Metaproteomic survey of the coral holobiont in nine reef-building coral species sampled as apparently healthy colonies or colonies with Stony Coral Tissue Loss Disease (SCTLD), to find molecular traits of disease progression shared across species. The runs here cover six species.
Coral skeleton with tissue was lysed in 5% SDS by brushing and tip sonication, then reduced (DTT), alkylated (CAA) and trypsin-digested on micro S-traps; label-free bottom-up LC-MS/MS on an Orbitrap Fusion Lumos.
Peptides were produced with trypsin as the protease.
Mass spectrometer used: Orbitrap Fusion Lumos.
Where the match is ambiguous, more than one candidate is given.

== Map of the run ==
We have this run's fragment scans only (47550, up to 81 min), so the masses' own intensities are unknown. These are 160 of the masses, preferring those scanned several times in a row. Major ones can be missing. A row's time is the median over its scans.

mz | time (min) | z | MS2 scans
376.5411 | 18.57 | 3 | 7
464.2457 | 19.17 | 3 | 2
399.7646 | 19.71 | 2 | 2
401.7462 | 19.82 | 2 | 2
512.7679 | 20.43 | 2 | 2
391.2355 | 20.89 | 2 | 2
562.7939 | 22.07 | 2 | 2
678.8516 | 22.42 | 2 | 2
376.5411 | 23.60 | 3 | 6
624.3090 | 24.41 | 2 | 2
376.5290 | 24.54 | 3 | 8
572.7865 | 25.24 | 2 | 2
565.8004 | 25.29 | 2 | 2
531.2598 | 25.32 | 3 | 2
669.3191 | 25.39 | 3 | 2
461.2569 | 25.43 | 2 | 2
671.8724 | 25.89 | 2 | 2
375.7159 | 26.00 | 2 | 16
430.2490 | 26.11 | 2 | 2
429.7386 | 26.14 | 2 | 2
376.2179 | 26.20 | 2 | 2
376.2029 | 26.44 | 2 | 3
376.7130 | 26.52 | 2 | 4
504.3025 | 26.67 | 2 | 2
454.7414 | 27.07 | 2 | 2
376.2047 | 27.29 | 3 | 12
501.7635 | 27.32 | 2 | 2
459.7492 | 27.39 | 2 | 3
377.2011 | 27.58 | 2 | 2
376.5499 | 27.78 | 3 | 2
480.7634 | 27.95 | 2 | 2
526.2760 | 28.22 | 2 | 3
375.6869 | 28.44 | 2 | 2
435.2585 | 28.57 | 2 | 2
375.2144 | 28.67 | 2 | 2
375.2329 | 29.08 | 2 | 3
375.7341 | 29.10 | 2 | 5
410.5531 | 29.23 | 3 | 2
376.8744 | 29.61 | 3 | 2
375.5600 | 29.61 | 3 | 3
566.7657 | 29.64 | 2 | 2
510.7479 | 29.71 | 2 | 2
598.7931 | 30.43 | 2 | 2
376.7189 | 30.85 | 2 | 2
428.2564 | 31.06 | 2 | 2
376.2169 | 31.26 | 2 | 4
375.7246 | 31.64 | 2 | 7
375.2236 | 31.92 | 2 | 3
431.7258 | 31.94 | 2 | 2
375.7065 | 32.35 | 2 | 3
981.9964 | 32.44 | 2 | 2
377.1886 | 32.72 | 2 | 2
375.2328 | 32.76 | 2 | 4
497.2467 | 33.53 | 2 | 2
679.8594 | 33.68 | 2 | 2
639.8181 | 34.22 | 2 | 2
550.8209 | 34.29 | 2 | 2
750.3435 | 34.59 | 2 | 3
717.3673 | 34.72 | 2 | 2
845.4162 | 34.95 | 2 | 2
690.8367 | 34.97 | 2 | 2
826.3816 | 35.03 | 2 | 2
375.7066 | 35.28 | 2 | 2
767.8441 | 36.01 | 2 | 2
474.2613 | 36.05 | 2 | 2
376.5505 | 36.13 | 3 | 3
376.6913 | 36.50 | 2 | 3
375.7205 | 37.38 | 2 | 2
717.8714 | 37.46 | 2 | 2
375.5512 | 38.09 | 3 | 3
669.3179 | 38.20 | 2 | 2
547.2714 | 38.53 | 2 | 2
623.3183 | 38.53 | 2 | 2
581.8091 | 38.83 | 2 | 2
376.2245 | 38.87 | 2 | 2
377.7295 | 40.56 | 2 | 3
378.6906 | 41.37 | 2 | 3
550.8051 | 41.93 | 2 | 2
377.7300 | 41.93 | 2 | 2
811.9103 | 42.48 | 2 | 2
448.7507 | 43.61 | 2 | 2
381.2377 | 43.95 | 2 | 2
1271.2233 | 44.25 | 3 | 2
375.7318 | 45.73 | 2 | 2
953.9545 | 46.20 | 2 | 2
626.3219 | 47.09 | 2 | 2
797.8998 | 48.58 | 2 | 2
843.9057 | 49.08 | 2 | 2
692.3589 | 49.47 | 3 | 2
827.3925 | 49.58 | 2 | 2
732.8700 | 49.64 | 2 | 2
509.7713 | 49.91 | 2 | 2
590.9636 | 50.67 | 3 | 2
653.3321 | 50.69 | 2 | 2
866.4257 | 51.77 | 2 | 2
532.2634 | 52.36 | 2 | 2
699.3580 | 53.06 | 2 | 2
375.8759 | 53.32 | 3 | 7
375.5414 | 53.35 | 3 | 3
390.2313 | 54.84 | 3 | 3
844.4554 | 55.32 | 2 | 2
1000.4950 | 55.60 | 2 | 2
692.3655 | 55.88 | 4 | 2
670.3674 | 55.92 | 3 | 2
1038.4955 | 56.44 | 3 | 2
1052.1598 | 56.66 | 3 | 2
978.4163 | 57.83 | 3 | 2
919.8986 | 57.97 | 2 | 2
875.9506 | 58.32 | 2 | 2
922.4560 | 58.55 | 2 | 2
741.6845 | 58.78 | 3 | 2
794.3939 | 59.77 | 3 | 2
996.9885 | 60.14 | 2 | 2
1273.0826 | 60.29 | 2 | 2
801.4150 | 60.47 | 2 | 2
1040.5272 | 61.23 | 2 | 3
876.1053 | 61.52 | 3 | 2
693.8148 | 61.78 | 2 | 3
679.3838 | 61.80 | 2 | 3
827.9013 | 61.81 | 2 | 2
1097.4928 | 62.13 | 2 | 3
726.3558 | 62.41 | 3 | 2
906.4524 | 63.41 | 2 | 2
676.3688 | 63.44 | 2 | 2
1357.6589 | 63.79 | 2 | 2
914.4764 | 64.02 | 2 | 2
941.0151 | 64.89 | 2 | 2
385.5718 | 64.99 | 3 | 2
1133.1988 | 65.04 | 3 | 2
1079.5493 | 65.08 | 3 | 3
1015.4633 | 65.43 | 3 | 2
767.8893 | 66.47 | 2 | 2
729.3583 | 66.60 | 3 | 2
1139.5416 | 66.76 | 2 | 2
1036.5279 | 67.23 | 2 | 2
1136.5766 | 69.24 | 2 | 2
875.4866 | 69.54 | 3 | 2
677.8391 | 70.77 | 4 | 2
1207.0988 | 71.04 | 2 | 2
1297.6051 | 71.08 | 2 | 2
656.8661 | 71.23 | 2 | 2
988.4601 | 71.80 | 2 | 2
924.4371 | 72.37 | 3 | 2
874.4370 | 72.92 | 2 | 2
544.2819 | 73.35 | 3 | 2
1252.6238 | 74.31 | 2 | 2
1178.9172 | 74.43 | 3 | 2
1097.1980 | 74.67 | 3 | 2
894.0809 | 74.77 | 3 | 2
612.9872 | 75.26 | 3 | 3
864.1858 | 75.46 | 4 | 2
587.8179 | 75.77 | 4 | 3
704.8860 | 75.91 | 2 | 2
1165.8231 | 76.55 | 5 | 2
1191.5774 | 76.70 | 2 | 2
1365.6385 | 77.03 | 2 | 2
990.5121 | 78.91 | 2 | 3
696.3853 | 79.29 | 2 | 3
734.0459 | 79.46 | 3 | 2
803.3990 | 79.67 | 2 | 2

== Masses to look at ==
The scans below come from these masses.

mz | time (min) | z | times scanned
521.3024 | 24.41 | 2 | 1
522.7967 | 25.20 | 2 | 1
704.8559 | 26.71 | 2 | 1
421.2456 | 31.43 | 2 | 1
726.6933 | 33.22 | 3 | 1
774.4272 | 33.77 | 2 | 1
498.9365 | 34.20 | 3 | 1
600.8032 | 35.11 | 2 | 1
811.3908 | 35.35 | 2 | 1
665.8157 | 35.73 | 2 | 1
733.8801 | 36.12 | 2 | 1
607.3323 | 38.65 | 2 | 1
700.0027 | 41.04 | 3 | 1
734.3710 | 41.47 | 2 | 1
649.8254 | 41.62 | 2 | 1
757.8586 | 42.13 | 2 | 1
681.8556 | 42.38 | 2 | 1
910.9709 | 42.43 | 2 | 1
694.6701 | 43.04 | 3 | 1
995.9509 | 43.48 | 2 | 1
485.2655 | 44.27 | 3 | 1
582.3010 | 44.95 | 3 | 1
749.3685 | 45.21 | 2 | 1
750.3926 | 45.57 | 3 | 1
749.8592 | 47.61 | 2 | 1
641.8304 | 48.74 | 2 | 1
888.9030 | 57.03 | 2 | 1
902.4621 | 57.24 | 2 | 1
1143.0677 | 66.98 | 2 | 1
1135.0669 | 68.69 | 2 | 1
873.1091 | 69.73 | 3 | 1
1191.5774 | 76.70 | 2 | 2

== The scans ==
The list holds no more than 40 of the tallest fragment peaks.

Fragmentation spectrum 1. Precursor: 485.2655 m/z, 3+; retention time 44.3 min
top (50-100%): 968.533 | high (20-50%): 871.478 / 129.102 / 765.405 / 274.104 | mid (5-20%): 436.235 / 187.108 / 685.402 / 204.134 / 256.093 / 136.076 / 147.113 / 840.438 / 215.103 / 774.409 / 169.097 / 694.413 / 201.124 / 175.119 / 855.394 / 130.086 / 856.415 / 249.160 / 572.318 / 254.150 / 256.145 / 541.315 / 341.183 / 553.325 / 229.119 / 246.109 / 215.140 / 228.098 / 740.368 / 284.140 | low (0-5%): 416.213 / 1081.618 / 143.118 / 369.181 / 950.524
Best candidate: VDGTLPWLRPDGK [99%]
Peak identities: y1-H2O = 129.102, y1-NH3 = 130.086, y1 = 147.113, a2 = 187.108, y2 = 204.134, b2 = 215.103, internal-TL = 215.140, internal-DGT-H2O = 256.093, internal-PW-CO = 256.145, internal-DGT = 274.104, internal-PW = 284.140, y4 = 416.213, y9 2+ = 541.315, internal-PWLR = 553.325, y5 = 572.318, y6 = 685.402, internal-PWLRPD = 765.405, y7 = 871.478, y8-H2O = 950.524, y8 = 968.533, y9 = 1081.618

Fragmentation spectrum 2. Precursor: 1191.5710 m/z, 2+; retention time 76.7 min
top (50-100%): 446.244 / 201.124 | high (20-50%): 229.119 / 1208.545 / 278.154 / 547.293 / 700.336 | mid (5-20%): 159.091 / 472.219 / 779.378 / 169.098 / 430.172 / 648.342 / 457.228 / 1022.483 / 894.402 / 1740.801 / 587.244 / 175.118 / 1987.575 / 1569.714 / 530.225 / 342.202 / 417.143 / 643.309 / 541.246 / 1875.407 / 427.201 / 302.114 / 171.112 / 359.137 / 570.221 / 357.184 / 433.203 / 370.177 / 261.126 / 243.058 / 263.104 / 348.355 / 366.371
Best candidate: DLLDWGLDFVWQDMTTPAMK [90%]
Peak identities: imm(W) = 159.091, internal-PA = 169.098, internal-GL = 171.112, a2 = 201.124, b2 = 229.119, y2-NH3 = 261.126, internal-DF = 263.104, y2 = 278.154, internal-DW = 302.114, b3 = 342.202, internal-DWG = 359.137, internal-WQD = 430.172, y4 = 446.244, b4 = 457.228, internal-LDWG = 472.219, y5 = 547.293, b5 = 643.309, y6 = 648.342, b6 = 700.336, y7 = 779.378, y8 = 894.402, y9 = 1022.483, y10 = 1208.545, y13 = 1569.714

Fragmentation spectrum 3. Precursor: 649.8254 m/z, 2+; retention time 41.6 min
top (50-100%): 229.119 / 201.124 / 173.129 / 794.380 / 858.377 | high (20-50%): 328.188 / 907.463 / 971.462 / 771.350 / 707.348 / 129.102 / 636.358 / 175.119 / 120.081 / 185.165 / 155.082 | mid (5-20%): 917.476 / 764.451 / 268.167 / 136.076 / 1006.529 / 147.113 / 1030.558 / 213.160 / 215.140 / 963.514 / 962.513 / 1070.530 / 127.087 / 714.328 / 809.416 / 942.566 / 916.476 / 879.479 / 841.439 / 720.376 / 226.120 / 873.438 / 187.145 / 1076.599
Best candidate: N[+0.9840]IVLSGGSTM[+15.9949]FR [95%]
Peak identities: imm(F) = 120.081, y1 = 175.119, internal-IV-CO = 185.165, a2 = 201.124, internal-IV = 213.160, b2 = 229.119, b3 = 328.188, y7-CH4SO = 707.348, y6 = 714.328, y7 = 771.350, y8-CH4SO = 794.380, y8 = 858.377, y9-CH4SO = 907.463, y9 = 971.462, y10-CH4SO = 1006.529, y10 = 1070.530

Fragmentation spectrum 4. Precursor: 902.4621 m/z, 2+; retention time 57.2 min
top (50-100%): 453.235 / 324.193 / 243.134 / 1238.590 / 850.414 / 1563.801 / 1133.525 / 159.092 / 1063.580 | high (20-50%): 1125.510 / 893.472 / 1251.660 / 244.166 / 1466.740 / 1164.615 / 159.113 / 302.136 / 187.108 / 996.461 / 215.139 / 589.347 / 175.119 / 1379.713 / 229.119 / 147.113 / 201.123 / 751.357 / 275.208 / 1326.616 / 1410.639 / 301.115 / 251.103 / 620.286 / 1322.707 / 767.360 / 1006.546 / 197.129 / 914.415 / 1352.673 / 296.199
Best candidate: [-17.0265]-QVIEILENDDDYVKK [90%]
Peak identities: y1 = 147.113, y2 = 275.208, a3 = 296.199, b3 = 324.193, b4 = 453.235, y8 = 996.461, y9 = 1125.510, y10 = 1238.590

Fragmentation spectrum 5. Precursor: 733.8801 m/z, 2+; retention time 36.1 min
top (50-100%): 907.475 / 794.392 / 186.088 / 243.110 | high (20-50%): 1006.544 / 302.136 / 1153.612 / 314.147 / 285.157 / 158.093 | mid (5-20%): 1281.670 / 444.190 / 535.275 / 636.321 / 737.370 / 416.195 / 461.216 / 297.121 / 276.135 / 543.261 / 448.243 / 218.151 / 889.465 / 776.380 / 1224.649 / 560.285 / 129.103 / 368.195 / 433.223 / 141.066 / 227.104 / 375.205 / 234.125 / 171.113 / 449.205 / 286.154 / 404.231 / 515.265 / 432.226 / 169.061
Best candidate: NAGAFVIGTTSTEAK [99%]
Peak identities: y1-H2O = 129.103, a2 = 158.093, b2-NH3 = 169.061, internal-IG = 171.113, b2 = 186.088, y2 = 218.151, b3 = 243.110, internal-GAF = 276.135, a4 = 286.154, b4-NH3 = 297.121, internal-TEA = 302.136, b4 = 314.147, internal-GAFV = 375.205, a5 = 433.223, b5-NH3 = 444.190, y4 = 448.243, b5 = 461.216, y5 = 535.275, b6-NH3 = 543.261, b6 = 560.285, y6 = 636.321, y7 = 737.370, y8-H2O = 776.380, y8 = 794.392, y9-H2O = 889.465, y9 = 907.475, y10 = 1006.544, y11 = 1153.612, y12 = 1224.649, y13 = 1281.670

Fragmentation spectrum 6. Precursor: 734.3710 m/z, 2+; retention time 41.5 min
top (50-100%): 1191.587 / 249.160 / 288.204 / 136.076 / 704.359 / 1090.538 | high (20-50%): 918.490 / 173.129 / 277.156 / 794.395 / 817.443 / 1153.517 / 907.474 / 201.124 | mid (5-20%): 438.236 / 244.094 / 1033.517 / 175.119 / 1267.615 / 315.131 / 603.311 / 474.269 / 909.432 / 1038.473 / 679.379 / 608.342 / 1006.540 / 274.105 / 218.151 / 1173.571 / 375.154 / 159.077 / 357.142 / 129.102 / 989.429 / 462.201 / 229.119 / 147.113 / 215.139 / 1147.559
Relative to scan 5, this peptide measures about 0.98 Da heavier. Recurring here: that scan's y2, y8, y9 and y10. Moved by the same mass: that scan's b3 to 244.094, b4 to 315.131, b5 to 462.201.
Best candidate: N[+0.9840]AGAFVIGTTSTEAK [98%]
Peak identities: y1-H2O = 129.102, y1 = 147.113, a2 = 159.077, y2-NH3 = 201.124, y2 = 218.151, b3 = 244.094, b4 = 315.131, b5 = 462.201, y8 = 794.395, y9 = 907.474, y10 = 1006.540

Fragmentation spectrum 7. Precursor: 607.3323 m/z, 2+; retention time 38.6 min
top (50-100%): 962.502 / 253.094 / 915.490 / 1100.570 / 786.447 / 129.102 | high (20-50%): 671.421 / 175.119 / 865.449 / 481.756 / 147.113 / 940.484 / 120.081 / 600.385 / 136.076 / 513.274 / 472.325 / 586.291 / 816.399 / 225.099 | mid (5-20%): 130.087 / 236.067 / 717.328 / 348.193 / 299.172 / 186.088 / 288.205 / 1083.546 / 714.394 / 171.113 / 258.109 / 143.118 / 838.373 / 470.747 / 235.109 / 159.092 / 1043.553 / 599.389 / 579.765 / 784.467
Best candidate: LGQEN[+0.9840]AQALLR [99%]
Peak identities: a2 = 143.118, b2 = 171.113, y1 = 175.119, y2 = 288.205, b3 = 299.172, y4 = 472.325, y9-H2O 2+ = 513.274, y5 = 600.385, y6 = 671.421, y7 = 786.447, y8 = 915.490, y9 = 1043.553, y10-NH3 = 1083.546, y10 = 1100.570

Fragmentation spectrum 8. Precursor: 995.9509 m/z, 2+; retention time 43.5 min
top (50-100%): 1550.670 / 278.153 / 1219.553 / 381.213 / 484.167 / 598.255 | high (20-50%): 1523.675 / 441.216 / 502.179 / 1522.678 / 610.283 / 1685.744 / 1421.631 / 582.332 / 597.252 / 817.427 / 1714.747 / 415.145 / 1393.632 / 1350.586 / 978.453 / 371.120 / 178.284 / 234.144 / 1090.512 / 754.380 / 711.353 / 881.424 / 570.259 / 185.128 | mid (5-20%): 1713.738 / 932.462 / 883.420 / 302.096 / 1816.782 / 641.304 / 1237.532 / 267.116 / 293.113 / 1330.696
Best candidate: LAEQAERYEEMAEFM[+15.9949]K [90%]
Peak identities: b2 = 185.128, y3 = 441.216, y4 = 570.259, y9 2+ = 597.252, b10 2+ = 610.283, y5 = 641.304, b9 = 1090.512, b10 = 1219.553, b11 = 1350.586, a12 = 1393.632, b12 = 1421.631, a13 = 1522.678, a13 isotope = 1523.675, b13 = 1550.670

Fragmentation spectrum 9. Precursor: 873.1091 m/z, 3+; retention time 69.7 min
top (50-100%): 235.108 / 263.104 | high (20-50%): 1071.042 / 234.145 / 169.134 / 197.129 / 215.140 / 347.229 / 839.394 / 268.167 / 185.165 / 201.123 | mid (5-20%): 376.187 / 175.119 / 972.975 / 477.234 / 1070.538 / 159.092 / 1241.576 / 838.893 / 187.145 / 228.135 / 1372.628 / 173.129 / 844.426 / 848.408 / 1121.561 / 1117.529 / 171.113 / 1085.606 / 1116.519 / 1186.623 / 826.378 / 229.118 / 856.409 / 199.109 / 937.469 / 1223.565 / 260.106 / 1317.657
Best candidate: DFLTPVAWFEDRDVSSGFTVISK at M+1 [60%]
Peak identities: imm(W) = 159.092, internal-PV-CO = 169.134, internal-VA = 171.113, internal-TV-CO = 173.129, internal-PV = 197.129, internal-TP = 199.109, internal-TV = 201.123, y4-NH3 2+ = 215.140, y2 = 234.145, a2 = 235.108, b2 = 263.104, internal-PVA = 268.167, y3 = 347.229, b3 = 376.187, b4 = 477.234, y19 2+ = 1070.538, y19 2+ isotope = 1071.042

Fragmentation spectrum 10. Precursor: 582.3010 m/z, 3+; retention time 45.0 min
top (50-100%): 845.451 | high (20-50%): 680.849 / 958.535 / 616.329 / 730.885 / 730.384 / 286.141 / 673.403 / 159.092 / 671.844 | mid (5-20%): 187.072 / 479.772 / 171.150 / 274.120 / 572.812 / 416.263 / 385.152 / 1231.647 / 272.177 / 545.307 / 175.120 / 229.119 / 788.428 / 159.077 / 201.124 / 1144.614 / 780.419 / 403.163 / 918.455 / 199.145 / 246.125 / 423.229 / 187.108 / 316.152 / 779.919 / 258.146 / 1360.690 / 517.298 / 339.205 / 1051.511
Best candidate: ADVVESWIGDKEGIAR [99%]
Peak identities: a2 = 159.077, imm(W) = 159.092, internal-VV-CO = 171.150, y1 = 175.120, b2 = 187.072, internal-VV = 199.145, internal-VE-CO = 201.124, internal-VE = 229.119, internal-SW-CO = 246.125, a3 = 258.146, internal-SW = 274.120, b3 = 286.141, internal-VES = 316.152, internal-ESW-H2O = 385.152, internal-ESW = 403.163, y4 = 416.263, y8 2+ = 423.229, y9 2+ = 479.772, y5 = 545.307, y10 2+ = 572.812, y11 2+ = 616.329, y12-H2O 2+ = 671.844, y6 = 673.403, y12 2+ = 680.849, y13 2+ = 730.384, y13 2+ isotope = 730.885, y14 2+ = 779.919, y14 2+ isotope = 780.419, y7 = 788.428, y8 = 845.451, y9 = 958.535, y10 = 1144.614, y11 = 1231.647, y12 = 1360.690

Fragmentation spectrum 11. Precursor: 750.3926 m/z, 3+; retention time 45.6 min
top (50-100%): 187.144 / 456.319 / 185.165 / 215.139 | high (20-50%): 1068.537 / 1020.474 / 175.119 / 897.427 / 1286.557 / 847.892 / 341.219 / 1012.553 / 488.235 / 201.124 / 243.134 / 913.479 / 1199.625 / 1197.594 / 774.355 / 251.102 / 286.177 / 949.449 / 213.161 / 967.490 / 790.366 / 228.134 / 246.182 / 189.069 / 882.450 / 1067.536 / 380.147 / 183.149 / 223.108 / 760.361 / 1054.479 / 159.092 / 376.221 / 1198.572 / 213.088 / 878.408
Best candidate: TIAAEHSSQD[+14.0157]LENHFVPLVK [30%]; alternatively TIAAE[+14.0157]HSSQDLENHFVPLVK [5%]
Peak identities for the leading candidate: a2 = 187.144, b2 = 215.139, y2 = 246.182, b3 = 286.177, y4 = 456.319, b14 2+ = 774.355, b15 2+ = 847.892, y15 2+ = 882.450, b16 2+ = 897.427, b10 = 1054.479

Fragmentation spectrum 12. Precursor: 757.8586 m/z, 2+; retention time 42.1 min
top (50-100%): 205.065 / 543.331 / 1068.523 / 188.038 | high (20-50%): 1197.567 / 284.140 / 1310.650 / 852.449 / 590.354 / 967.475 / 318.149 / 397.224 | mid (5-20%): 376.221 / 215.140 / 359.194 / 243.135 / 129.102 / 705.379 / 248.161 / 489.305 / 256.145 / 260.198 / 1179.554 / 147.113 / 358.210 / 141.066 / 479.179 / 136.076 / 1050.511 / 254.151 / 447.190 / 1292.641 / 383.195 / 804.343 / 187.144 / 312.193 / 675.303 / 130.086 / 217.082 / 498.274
Best candidate: GM[+15.9949]LETN[+0.9840]FN[+0.9840]TLQTK [99%]
Peak identities: y1-H2O = 129.102, y1-NH3 = 130.086, b2-CH4SO = 141.066, y1 = 147.113, internal-TL-CO = 187.144, b2 = 205.065, internal-TL = 215.140, internal-TN[+0.9840] = 217.082, internal-LE = 243.135, y2 = 248.161, b3-CH4SO = 254.151, b3 = 318.149, y3-H2O = 358.210, y3-NH3 = 359.194, y3 = 376.221, b4-CH4SO = 383.195, b4 = 447.190, internal-TN[+0.9840]FN[+0.9840] = 479.179, y4 = 489.305, y5 = 590.354, y6 = 705.379, y7 = 852.449, y8 = 967.475, y9-H2O = 1050.511, y9 = 1068.523, y10-H2O = 1179.554, y10 = 1197.567, y11-H2O = 1292.641, y11 = 1310.650

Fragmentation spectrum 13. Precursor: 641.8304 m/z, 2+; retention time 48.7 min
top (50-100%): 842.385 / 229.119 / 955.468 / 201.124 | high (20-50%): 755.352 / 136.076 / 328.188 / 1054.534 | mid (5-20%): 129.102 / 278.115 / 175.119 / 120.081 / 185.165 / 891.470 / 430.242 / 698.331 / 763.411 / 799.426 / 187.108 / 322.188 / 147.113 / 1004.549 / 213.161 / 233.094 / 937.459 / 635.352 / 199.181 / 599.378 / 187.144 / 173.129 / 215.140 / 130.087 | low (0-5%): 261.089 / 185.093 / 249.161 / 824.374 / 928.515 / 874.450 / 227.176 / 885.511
Relative to scan 3, this peptide measures about 15.99 Da lighter. Shared peaks include scan 3's b2, b3 and y1. Moved by the same mass: that scan's y6 to 698.331, y7 to 755.352, y8 to 842.385, y9 to 955.468, y10 to 1054.534.
Best candidate: N[+0.9840]IVLSGGSTMFR [95%]
Peak identities: imm(F) = 120.081, y1 = 175.119, internal-IV-CO = 185.165, a2 = 201.124, internal-IV = 213.161, b2 = 229.119, internal-TM = 233.094, y2 = 322.188, b3 = 328.188, y6 = 698.331, y7 = 755.352, y8-H2O = 824.374, y8 = 842.385, y9-H2O = 937.459, y9 = 955.468, y10 = 1054.534

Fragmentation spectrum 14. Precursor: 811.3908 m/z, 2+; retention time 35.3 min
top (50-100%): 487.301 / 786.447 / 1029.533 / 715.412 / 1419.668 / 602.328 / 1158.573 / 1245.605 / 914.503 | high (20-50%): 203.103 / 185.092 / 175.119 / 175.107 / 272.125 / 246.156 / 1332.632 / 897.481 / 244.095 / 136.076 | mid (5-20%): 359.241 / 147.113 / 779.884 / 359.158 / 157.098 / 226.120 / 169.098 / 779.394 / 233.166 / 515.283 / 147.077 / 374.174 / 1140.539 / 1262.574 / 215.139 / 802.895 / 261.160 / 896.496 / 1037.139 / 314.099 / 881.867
Best candidate: TTSSSEDQALN[+0.9840]QIAR [98%]
Peak identities: a2 = 175.107, y1 = 175.119, b2-H2O = 185.092, b2 = 203.103, internal-DQ = 244.095, y2 = 246.156, b3-H2O = 272.125, b4-H2O = 359.158, y3 = 359.241, y4 = 487.301, y5 = 602.328, y6 = 715.412, y7 = 786.447, y8-NH3 = 897.481, y8 = 914.503, y9 = 1029.533, y10 = 1158.573, y11 = 1245.605, y12 = 1332.632, y13 = 1419.668

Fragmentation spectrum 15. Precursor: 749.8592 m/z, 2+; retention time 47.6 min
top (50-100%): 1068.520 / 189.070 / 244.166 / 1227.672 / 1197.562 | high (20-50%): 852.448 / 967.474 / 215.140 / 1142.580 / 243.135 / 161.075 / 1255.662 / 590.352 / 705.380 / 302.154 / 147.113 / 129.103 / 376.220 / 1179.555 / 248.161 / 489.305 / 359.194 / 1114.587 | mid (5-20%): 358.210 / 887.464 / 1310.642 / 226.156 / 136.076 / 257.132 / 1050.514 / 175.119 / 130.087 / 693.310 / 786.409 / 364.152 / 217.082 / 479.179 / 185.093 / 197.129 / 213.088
Relative to scan 12, this peptide measures about 16.00 Da lighter. The peaks in common include scan 12's y4, y5, y6, y7, y8, y9, y10 and y11. Moved by the same mass: scan 12's b2 to 189.070, b3 to 302.154.
Best candidate: GMLETN[+0.9840]FN[+0.9840]TLQTK [99%]
Peak identities: y1-H2O = 129.103, y1-NH3 = 130.087, y1 = 147.113, a2 = 161.075, b2 = 189.070, internal-TL-H2O = 197.129, internal-TL = 215.140, internal-TN[+0.9840] = 217.082, internal-LE = 243.135, y2 = 248.161, b3 = 302.154, y3-H2O = 358.210, y3-NH3 = 359.194, internal-TN[+0.9840]F = 364.152, y3 = 376.220, internal-TN[+0.9840]FN[+0.9840] = 479.179, y4 = 489.305, y5 = 590.352, y6 = 705.380, y7 = 852.448, y8 = 967.474, y9-H2O = 1050.514, y9 = 1068.520, y10-H2O = 1179.555, y10 = 1197.562, y11 = 1310.642

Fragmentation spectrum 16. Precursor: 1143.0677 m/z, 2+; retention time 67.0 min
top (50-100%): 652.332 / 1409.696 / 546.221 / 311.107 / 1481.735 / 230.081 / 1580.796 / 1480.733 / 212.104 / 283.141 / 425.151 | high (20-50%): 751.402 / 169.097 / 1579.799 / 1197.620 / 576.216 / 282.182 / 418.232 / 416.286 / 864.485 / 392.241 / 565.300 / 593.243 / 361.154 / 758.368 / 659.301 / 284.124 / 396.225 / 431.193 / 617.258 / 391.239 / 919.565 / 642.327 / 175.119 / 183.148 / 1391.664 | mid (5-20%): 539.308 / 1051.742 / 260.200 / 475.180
Best candidate: not identified

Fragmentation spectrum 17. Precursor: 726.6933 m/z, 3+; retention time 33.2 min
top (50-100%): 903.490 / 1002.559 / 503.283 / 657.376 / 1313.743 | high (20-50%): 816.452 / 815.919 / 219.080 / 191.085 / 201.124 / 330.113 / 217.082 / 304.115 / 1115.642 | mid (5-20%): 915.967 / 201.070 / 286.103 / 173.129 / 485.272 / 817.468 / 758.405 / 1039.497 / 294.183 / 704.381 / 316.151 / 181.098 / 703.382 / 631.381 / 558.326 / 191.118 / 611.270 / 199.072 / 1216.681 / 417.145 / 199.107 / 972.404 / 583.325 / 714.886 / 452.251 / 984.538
Best candidate: MSESLDSDPTIVSGQKPGTTK [99%]
Peak identities: internal-SL-CO = 173.129, internal-PT-H2O = 181.098, a2 = 191.085, internal-SE-H2O = 199.072, internal-PT = 199.107, b2-H2O = 201.070, internal-SL = 201.124, internal-SE = 217.082, b2 = 219.080, internal-SES-H2O = 286.103, internal-SES = 304.115, internal-SLD = 316.151, b3-H2O = 330.113, b4-H2O = 417.145, y9 2+ = 452.251, y5-H2O = 485.272, y5 = 503.283, y11 2+ = 558.326, y6 = 631.381, y13 2+ = 657.376, y14 2+ = 714.886, y15 2+ = 758.405, y16 2+ = 815.919, y8 = 816.452, y9 = 903.490, y10 = 1002.559, y11 = 1115.642, y12 = 1216.681, y13 = 1313.743

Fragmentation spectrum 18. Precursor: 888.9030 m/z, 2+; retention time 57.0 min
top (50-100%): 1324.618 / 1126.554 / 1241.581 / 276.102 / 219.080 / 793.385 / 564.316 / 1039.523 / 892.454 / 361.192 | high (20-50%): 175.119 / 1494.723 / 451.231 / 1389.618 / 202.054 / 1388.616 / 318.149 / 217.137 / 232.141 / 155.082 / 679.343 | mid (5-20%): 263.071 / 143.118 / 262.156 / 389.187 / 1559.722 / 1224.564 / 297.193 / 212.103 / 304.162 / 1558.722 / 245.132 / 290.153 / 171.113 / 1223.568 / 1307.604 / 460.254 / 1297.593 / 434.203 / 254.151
Best candidate: GMSIM[+15.9949]N[+0.9840]SFVNDLFER [99%]
Peak identities: y1 = 175.119, internal-MS = 219.080, internal-M[+15.9949]N[+0.9840] = 263.071, b3 = 276.102, y2 = 304.162, a4 = 361.192, b4 = 389.187, y3-NH3 = 434.203, y3 = 451.231, y4 = 564.316, y5 = 679.343, y6 = 793.385, y7 = 892.454, y8 = 1039.523, y9 = 1126.554, y10-H2O = 1223.568, y10-NH3 = 1224.564, y10 = 1241.581, y11-CH4SO = 1324.618, y11 = 1388.616, y11 isotope = 1389.618

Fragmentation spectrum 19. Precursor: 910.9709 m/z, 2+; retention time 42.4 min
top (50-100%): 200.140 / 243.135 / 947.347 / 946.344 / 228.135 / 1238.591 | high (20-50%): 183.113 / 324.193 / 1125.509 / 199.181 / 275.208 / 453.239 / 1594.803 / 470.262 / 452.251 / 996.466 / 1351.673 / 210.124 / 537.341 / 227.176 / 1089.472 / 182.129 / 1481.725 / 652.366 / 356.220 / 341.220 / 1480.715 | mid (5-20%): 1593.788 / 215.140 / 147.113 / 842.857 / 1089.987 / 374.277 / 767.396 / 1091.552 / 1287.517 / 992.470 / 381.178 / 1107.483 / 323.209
Compared with scan 4, this peptide measures about 17.02 Da heavier. Recurring here: scan 4's y1, y2, y8, y9 and y10. Moved by the same mass: scan 4's b3 to 341.220, b4 to 470.262.
Best candidate: QVIEILENDDDYVKK [99%]
Peak identities: y1 = 147.113, internal-IL-CO = 199.181, a2 = 200.140, b2-H2O = 210.124, internal-IE-CO = 215.140, internal-IL = 227.176, b2 = 228.135, internal-IE = 243.135, y2 = 275.208, b3-H2O = 323.209, b3-NH3 = 324.193, b3 = 341.220, internal-IEI = 356.220, y3 = 374.277, b4-H2O = 452.251, b4-NH3 = 453.239, b4 = 470.262, y4 = 537.341, y5 = 652.366, y6 = 767.396, y8 = 996.466, y9 = 1125.509, y10 = 1238.591, y11 = 1351.673, y12 = 1480.715, y12 isotope = 1481.725

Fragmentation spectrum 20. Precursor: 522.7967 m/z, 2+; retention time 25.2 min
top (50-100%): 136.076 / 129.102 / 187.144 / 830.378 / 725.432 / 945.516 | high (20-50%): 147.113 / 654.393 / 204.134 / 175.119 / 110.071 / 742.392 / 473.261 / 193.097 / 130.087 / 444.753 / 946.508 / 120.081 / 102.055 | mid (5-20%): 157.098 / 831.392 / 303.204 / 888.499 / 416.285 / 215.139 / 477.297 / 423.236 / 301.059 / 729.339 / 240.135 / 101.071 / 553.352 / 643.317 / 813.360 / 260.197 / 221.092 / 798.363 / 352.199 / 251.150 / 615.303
Best candidate: VGYATHLVGK [99%]
Peak identities: imm(H) = 110.071, a2 = 129.102, y1-NH3 = 130.087, imm(Y) = 136.076, y1 = 147.113, b2 = 157.098, internal-GY-CO = 193.097, y2 = 204.134, internal-GY = 221.092, internal-HL = 251.150, y3 = 303.204, internal-THL = 352.199, y4 = 416.285, internal-ATHL = 423.236, y8 2+ = 444.753, y9 2+ = 473.261, y5 = 553.352, y6 = 654.393, y7 = 725.432, b7 = 742.392, y8 = 888.499, y9 = 945.516

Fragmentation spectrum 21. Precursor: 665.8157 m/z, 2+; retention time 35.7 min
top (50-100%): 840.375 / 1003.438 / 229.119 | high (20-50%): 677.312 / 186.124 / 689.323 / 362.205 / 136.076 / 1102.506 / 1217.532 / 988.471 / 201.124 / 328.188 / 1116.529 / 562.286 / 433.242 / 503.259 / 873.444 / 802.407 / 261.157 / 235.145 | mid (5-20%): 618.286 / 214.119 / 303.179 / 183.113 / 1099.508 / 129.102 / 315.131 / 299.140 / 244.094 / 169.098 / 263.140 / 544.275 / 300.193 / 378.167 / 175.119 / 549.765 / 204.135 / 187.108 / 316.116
Best candidate: IN[+0.9840]VYYN[+0.9840]EATGGK [99%]
Peak identities: y1-H2O = 129.102, imm(Y) = 136.076, y2-H2O = 186.124, y2-NH3 = 187.108, a2 = 201.124, y2 = 204.135, b2 = 229.119, internal-VY-CO = 235.145, y3 = 261.157, internal-VY = 263.140, a3 = 300.193, internal-N[+0.9840]EA = 316.116, b3 = 328.188, y4 = 362.205, internal-N[+0.9840]VY = 378.167, y5 = 433.242, y6-H2O = 544.275, y6 = 562.286, y7 = 677.312, y8 = 840.375, y9 = 1003.438, y10 = 1102.506, y11 = 1217.532

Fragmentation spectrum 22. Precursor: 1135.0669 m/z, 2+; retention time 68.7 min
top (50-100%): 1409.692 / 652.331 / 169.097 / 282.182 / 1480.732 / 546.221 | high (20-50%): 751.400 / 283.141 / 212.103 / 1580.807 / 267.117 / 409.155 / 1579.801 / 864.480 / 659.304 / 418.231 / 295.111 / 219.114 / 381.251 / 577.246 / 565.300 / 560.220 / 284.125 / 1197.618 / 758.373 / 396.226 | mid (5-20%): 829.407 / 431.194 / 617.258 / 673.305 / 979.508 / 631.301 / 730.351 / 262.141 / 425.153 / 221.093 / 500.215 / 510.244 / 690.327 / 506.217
Best candidate: unassigned

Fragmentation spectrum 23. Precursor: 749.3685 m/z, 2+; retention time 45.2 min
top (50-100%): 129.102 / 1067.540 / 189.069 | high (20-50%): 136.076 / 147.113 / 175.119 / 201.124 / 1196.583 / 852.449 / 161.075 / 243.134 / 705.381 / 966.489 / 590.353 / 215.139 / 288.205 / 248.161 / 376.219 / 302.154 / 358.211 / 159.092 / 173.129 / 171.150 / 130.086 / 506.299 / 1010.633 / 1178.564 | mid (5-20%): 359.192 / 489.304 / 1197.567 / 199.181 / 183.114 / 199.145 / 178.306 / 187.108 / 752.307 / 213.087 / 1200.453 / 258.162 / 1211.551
Against scan 15, this peptide measures about 0.98 Da lighter. The peaks in common include scan 15's b3, y1, y2, y3, y4, y5, y6 and y7. Shifted by that mass: scan 15's y8 to 966.489, y9 to 1067.540, y10 to 1196.583.
Best candidate: GMLETNFN[+0.9840]TLQTK [99%]
Peak identities: y1-H2O = 129.102, y1-NH3 = 130.086, y1 = 147.113, a2 = 161.075, b2 = 189.069, internal-TL = 215.139, internal-LE = 243.134, y2 = 248.161, b3 = 302.154, y3-H2O = 358.211, y3-NH3 = 359.192, y3 = 376.219, y4 = 489.304, y5 = 590.353, y6 = 705.381, y7 = 852.449, y8 = 966.489, y9 = 1067.540, y10-H2O = 1178.564, y10 = 1196.583

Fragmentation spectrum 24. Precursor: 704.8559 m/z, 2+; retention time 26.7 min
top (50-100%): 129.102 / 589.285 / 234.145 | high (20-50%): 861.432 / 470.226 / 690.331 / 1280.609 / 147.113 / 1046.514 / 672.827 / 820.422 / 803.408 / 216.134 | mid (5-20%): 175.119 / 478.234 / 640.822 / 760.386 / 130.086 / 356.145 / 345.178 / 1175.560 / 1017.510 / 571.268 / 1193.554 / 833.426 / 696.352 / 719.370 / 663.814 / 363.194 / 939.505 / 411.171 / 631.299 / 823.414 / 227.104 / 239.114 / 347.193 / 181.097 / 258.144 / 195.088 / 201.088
Best candidate: KSFDQLTPEESK [99%]
Peak identities: y1-H2O = 129.102, y1-NH3 = 130.086, y1 = 147.113, b2 = 216.134, internal-PE = 227.104, y2 = 234.145, y3-H2O = 345.178, internal-PEE = 356.145, y3 = 363.194, b4 = 478.234, y5-H2O = 571.268, y5 = 589.285, y6 = 690.331, b6 = 719.370, y7 = 803.408, b7 = 820.422, b9 = 1046.514, b10 = 1175.560, y10 = 1193.554, y11 = 1280.609

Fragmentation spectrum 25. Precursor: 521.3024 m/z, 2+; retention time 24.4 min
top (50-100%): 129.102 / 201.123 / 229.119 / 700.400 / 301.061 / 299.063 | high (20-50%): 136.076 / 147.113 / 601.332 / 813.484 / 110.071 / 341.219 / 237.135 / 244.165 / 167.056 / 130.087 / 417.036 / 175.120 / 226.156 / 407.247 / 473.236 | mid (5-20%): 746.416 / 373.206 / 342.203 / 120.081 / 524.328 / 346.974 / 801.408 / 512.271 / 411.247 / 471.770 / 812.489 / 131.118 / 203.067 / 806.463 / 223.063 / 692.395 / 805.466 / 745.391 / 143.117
Best candidate: DLLVKN[+0.9840]NPK [80%]; alternatively DLLVKNN[+0.9840]PK [20%]
Peak identities for the leading candidate: y1-H2O = 129.102, y1-NH3 = 130.087, y1 = 147.113, a2 = 201.123, y2-H2O = 226.156, b2 = 229.119, y2 = 244.165, b3 = 342.203, y7 2+ = 407.247, y4 = 473.236, y5 = 601.332, y6 = 700.400, y7 = 813.484

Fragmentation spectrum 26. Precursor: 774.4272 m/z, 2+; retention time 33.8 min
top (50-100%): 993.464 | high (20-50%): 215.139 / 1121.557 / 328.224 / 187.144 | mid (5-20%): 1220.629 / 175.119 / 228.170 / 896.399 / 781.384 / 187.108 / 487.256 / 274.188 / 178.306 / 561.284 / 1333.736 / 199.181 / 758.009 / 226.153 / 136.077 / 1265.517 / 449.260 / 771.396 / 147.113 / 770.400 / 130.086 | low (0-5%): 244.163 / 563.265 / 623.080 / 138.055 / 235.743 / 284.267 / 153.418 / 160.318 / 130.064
Best candidate: TLIVKPDNTYEVR [99%]
Peak identities: imm(Y) = 136.077, y1 = 175.119, a2 = 187.144, b2 = 215.139, internal-KP = 226.153, internal-VK = 228.170, y2 = 274.188, b3 = 328.224, y9 2+ = 561.284, y6 = 781.384, y8 = 993.464, y9 = 1121.557, y10 = 1220.629

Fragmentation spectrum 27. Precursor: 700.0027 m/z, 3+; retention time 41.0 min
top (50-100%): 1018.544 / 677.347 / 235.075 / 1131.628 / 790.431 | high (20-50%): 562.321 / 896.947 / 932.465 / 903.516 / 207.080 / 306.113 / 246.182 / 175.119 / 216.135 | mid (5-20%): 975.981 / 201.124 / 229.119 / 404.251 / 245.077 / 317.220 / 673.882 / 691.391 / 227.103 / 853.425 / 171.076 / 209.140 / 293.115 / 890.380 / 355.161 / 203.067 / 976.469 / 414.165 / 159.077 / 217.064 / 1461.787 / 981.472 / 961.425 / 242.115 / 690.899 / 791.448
Best candidate: M[+15.9949]SASDEDSKIDLLDSASAVK [99%]
Peak identities: internal-SA = 159.077, b2-CH4SO = 171.076, internal-ID-CO = 201.124, internal-SD = 203.067, a2 = 207.080, internal-SK = 216.135, b2-H2O = 217.064, internal-ID = 229.119, b2 = 235.075, b3-CH4SO = 242.115, internal-DE = 245.077, y2 = 246.182, b3 = 306.113, y3 = 317.220, y4 = 404.251, y6 = 562.321, y13 2+ = 673.882, y7 = 677.347, y8 = 790.431, y16 2+ = 853.425, y17 2+ = 896.947, y9 = 903.516, y18 2+ = 932.465, y19 2+ = 975.981, y10 = 1018.544, y11 = 1131.628, y14 = 1461.787

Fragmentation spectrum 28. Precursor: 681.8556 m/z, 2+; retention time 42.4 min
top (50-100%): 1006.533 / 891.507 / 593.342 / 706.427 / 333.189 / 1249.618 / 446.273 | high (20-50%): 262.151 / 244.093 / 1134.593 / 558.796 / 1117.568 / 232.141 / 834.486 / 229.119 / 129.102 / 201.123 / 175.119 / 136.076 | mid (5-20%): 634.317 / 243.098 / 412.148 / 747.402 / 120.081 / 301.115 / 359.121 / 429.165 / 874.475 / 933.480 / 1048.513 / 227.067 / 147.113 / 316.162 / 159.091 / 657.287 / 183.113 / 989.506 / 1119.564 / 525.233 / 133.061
Best candidate: INEN[+0.9840]GQLFITGR [60%]; alternatively IN[+0.9840]ENGQLFITGR [40%]
Peak identities for the leading candidate: imm(F) = 120.081, y1 = 175.119, y2 = 232.141, internal-NE = 244.093, internal-N[+0.9840]GQ = 301.115, y3-NH3 = 316.162, y3 = 333.189, internal-NEN[+0.9840] = 359.121, y4 = 446.273, y5 = 593.342, b6 = 657.287, y6 = 706.427, y7 = 834.486, y8-NH3 = 874.475, y8 = 891.507, y9-NH3 = 989.506, y9 = 1006.533, y10-H2O = 1117.568, y11 = 1249.618

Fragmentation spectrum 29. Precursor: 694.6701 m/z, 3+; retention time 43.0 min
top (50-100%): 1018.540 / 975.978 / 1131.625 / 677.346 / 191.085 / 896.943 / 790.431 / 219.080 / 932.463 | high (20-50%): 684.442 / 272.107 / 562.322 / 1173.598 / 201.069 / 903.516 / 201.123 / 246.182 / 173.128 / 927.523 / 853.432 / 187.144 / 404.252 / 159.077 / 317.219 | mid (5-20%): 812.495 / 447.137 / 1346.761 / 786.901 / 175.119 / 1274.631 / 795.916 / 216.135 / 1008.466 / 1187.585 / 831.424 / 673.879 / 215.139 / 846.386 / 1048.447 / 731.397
Against scan 27, the neutral mass is about 16.00 Da lighter. Shared peaks include that scan's y9, y10, y11, y13 2+, y16 2+, y17 2+, y18 2+ and y19 2+. Shifted by that mass: scan 27's b2 to 219.080.
Best candidate: MSASDEDSKIDLLDSASAVK [99%]
Peak identities: internal-SA = 159.077, a2 = 191.085, b2-H2O = 201.069, internal-SK = 216.135, b2 = 219.080, y2 = 246.182, b3-H2O = 272.107, y3 = 317.219, y4 = 404.252, internal-SDED = 447.137, y6 = 562.322, y13 2+ = 673.879, y7 = 677.346, y14 2+ = 731.397, y8 = 790.431, y15 2+ = 795.916, y16 2+ = 853.432, y17 2+ = 896.943, y9 = 903.516, y18 2+ = 932.463, y19 2+ = 975.978, y10 = 1018.540, y11 = 1131.625, y13 = 1346.761

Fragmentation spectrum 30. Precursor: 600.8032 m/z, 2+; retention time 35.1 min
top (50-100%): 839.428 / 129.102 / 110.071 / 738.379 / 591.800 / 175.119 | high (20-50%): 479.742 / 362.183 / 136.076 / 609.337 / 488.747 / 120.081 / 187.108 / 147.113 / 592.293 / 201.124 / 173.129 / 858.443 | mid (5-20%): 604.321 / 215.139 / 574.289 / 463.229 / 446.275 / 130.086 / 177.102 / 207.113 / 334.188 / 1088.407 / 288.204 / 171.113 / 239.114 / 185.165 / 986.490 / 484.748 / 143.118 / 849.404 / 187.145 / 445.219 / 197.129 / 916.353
Best candidate: [-17.0265]-QIHTEYSALR [99%]
Peak identities: imm(H) = 110.071, imm(Y) = 136.076, y1 = 175.119, a2 = 197.129, b2-H2O = 207.113, internal-HT = 239.114, y2 = 288.204, a3 = 334.188, b3 = 362.183, b4-H2O = 445.219, y4 = 446.275, b4 = 463.229, y8-H2O 2+ = 479.742, y8 2+ = 488.747, precursor-H2O 2+ = 591.800, precursor-NH3 2+ = 592.293, y5 = 609.337, y6 = 738.379, y7 = 839.428

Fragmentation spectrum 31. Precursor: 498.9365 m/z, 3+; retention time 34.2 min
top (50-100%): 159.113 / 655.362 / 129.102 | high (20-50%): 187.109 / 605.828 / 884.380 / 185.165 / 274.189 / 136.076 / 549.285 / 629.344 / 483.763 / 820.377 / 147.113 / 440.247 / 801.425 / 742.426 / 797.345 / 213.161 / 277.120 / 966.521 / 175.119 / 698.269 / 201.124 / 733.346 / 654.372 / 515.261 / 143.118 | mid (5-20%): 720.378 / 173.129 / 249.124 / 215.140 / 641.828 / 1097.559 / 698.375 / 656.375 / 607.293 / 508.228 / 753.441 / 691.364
Best candidate: VADDLDLVKHDVR [80%]
Peak identities: a2 = 143.118, y1 = 175.119, y2 = 274.189, y5 = 654.372, y12 2+ = 698.375, y6 = 753.441

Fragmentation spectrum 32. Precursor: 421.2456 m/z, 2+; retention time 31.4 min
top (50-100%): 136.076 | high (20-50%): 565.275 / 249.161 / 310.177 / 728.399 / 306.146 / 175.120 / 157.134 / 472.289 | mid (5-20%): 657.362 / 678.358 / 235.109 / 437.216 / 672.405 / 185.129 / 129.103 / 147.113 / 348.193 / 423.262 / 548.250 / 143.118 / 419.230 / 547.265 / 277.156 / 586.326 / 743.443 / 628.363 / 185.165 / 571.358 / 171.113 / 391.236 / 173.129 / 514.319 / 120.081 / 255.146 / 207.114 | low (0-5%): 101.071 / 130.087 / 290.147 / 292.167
Best candidate: IAAYLYK [95%]
Peak identities: y1-H2O = 129.103, y1-NH3 = 130.087, imm(Y) = 136.076, y1 = 147.113, a2 = 157.134, b2 = 185.129, internal-AY-CO = 207.114, internal-AY = 235.109, internal-YL-CO = 249.161, internal-YL = 277.156, y2-H2O = 292.167, internal-AAY = 306.146, y2 = 310.177, internal-AYL = 348.193, a4 = 391.236, b4 = 419.230, y3 = 423.262, y4 = 586.326, y5 = 657.362, y6 = 728.399

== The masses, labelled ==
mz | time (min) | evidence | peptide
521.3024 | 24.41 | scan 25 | DLLVKN[+0.9840]NPK (site uncertain)
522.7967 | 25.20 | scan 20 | VGYATHLVGK
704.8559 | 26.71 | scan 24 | KSFDQLTPEESK
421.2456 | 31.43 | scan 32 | IAAYLYK
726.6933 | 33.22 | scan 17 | MSESLDSDPTIVSGQKPGTTK
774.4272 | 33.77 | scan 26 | TLIVKPDNTYEVR
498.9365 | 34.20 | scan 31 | VADDLDLVKHDVR (uncertain)
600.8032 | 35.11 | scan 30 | [-17.0265]-QIHTEYSALR
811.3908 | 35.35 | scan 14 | TTSSSEDQALN[+0.9840]QIAR
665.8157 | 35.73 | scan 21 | IN[+0.9840]VYYN[+0.9840]EATGGK
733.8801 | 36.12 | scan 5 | NAGAFVIGTTSTEAK
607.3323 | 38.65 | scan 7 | LGQEN[+0.9840]AQALLR
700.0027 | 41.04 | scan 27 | M[+15.9949]SASDEDSKIDLLDSASAVK
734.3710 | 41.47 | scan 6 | N[+0.9840]AGAFVIGTTSTEAK
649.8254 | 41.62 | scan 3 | N[+0.9840]IVLSGGSTM[+15.9949]FR
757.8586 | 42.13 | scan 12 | GM[+15.9949]LETN[+0.9840]FN[+0.9840]TLQTK
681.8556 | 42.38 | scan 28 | INEN[+0.9840]GQLFITGR (site uncertain)
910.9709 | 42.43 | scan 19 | QVIEILENDDDYVKK
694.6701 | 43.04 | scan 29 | MSASDEDSKIDLLDSASAVK
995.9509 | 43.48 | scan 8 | LAEQAERYEEMAEFM[+15.9949]K
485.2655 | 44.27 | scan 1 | VDGTLPWLRPDGK
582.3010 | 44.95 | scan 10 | ADVVESWIGDKEGIAR
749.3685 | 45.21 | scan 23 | GMLETNFN[+0.9840]TLQTK
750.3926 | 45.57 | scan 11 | TIAAEHSSQD[+14.0157]LENHFVPLVK (only a guess)
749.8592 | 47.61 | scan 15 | GMLETN[+0.9840]FN[+0.9840]TLQTK
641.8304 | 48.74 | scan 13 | N[+0.9840]IVLSGGSTMFR
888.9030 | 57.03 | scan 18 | GMSIM[+15.9949]N[+0.9840]SFVNDLFER
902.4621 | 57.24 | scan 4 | [-17.0265]-QVIEILENDDDYVKK
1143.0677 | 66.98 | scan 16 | not assigned
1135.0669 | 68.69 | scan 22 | not assigned
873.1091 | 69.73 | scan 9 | DFLTPVAWFEDRDVSSGFTVISK at M+1 (uncertain)
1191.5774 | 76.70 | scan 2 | DLLDWGLDFVWQDMTTPAMK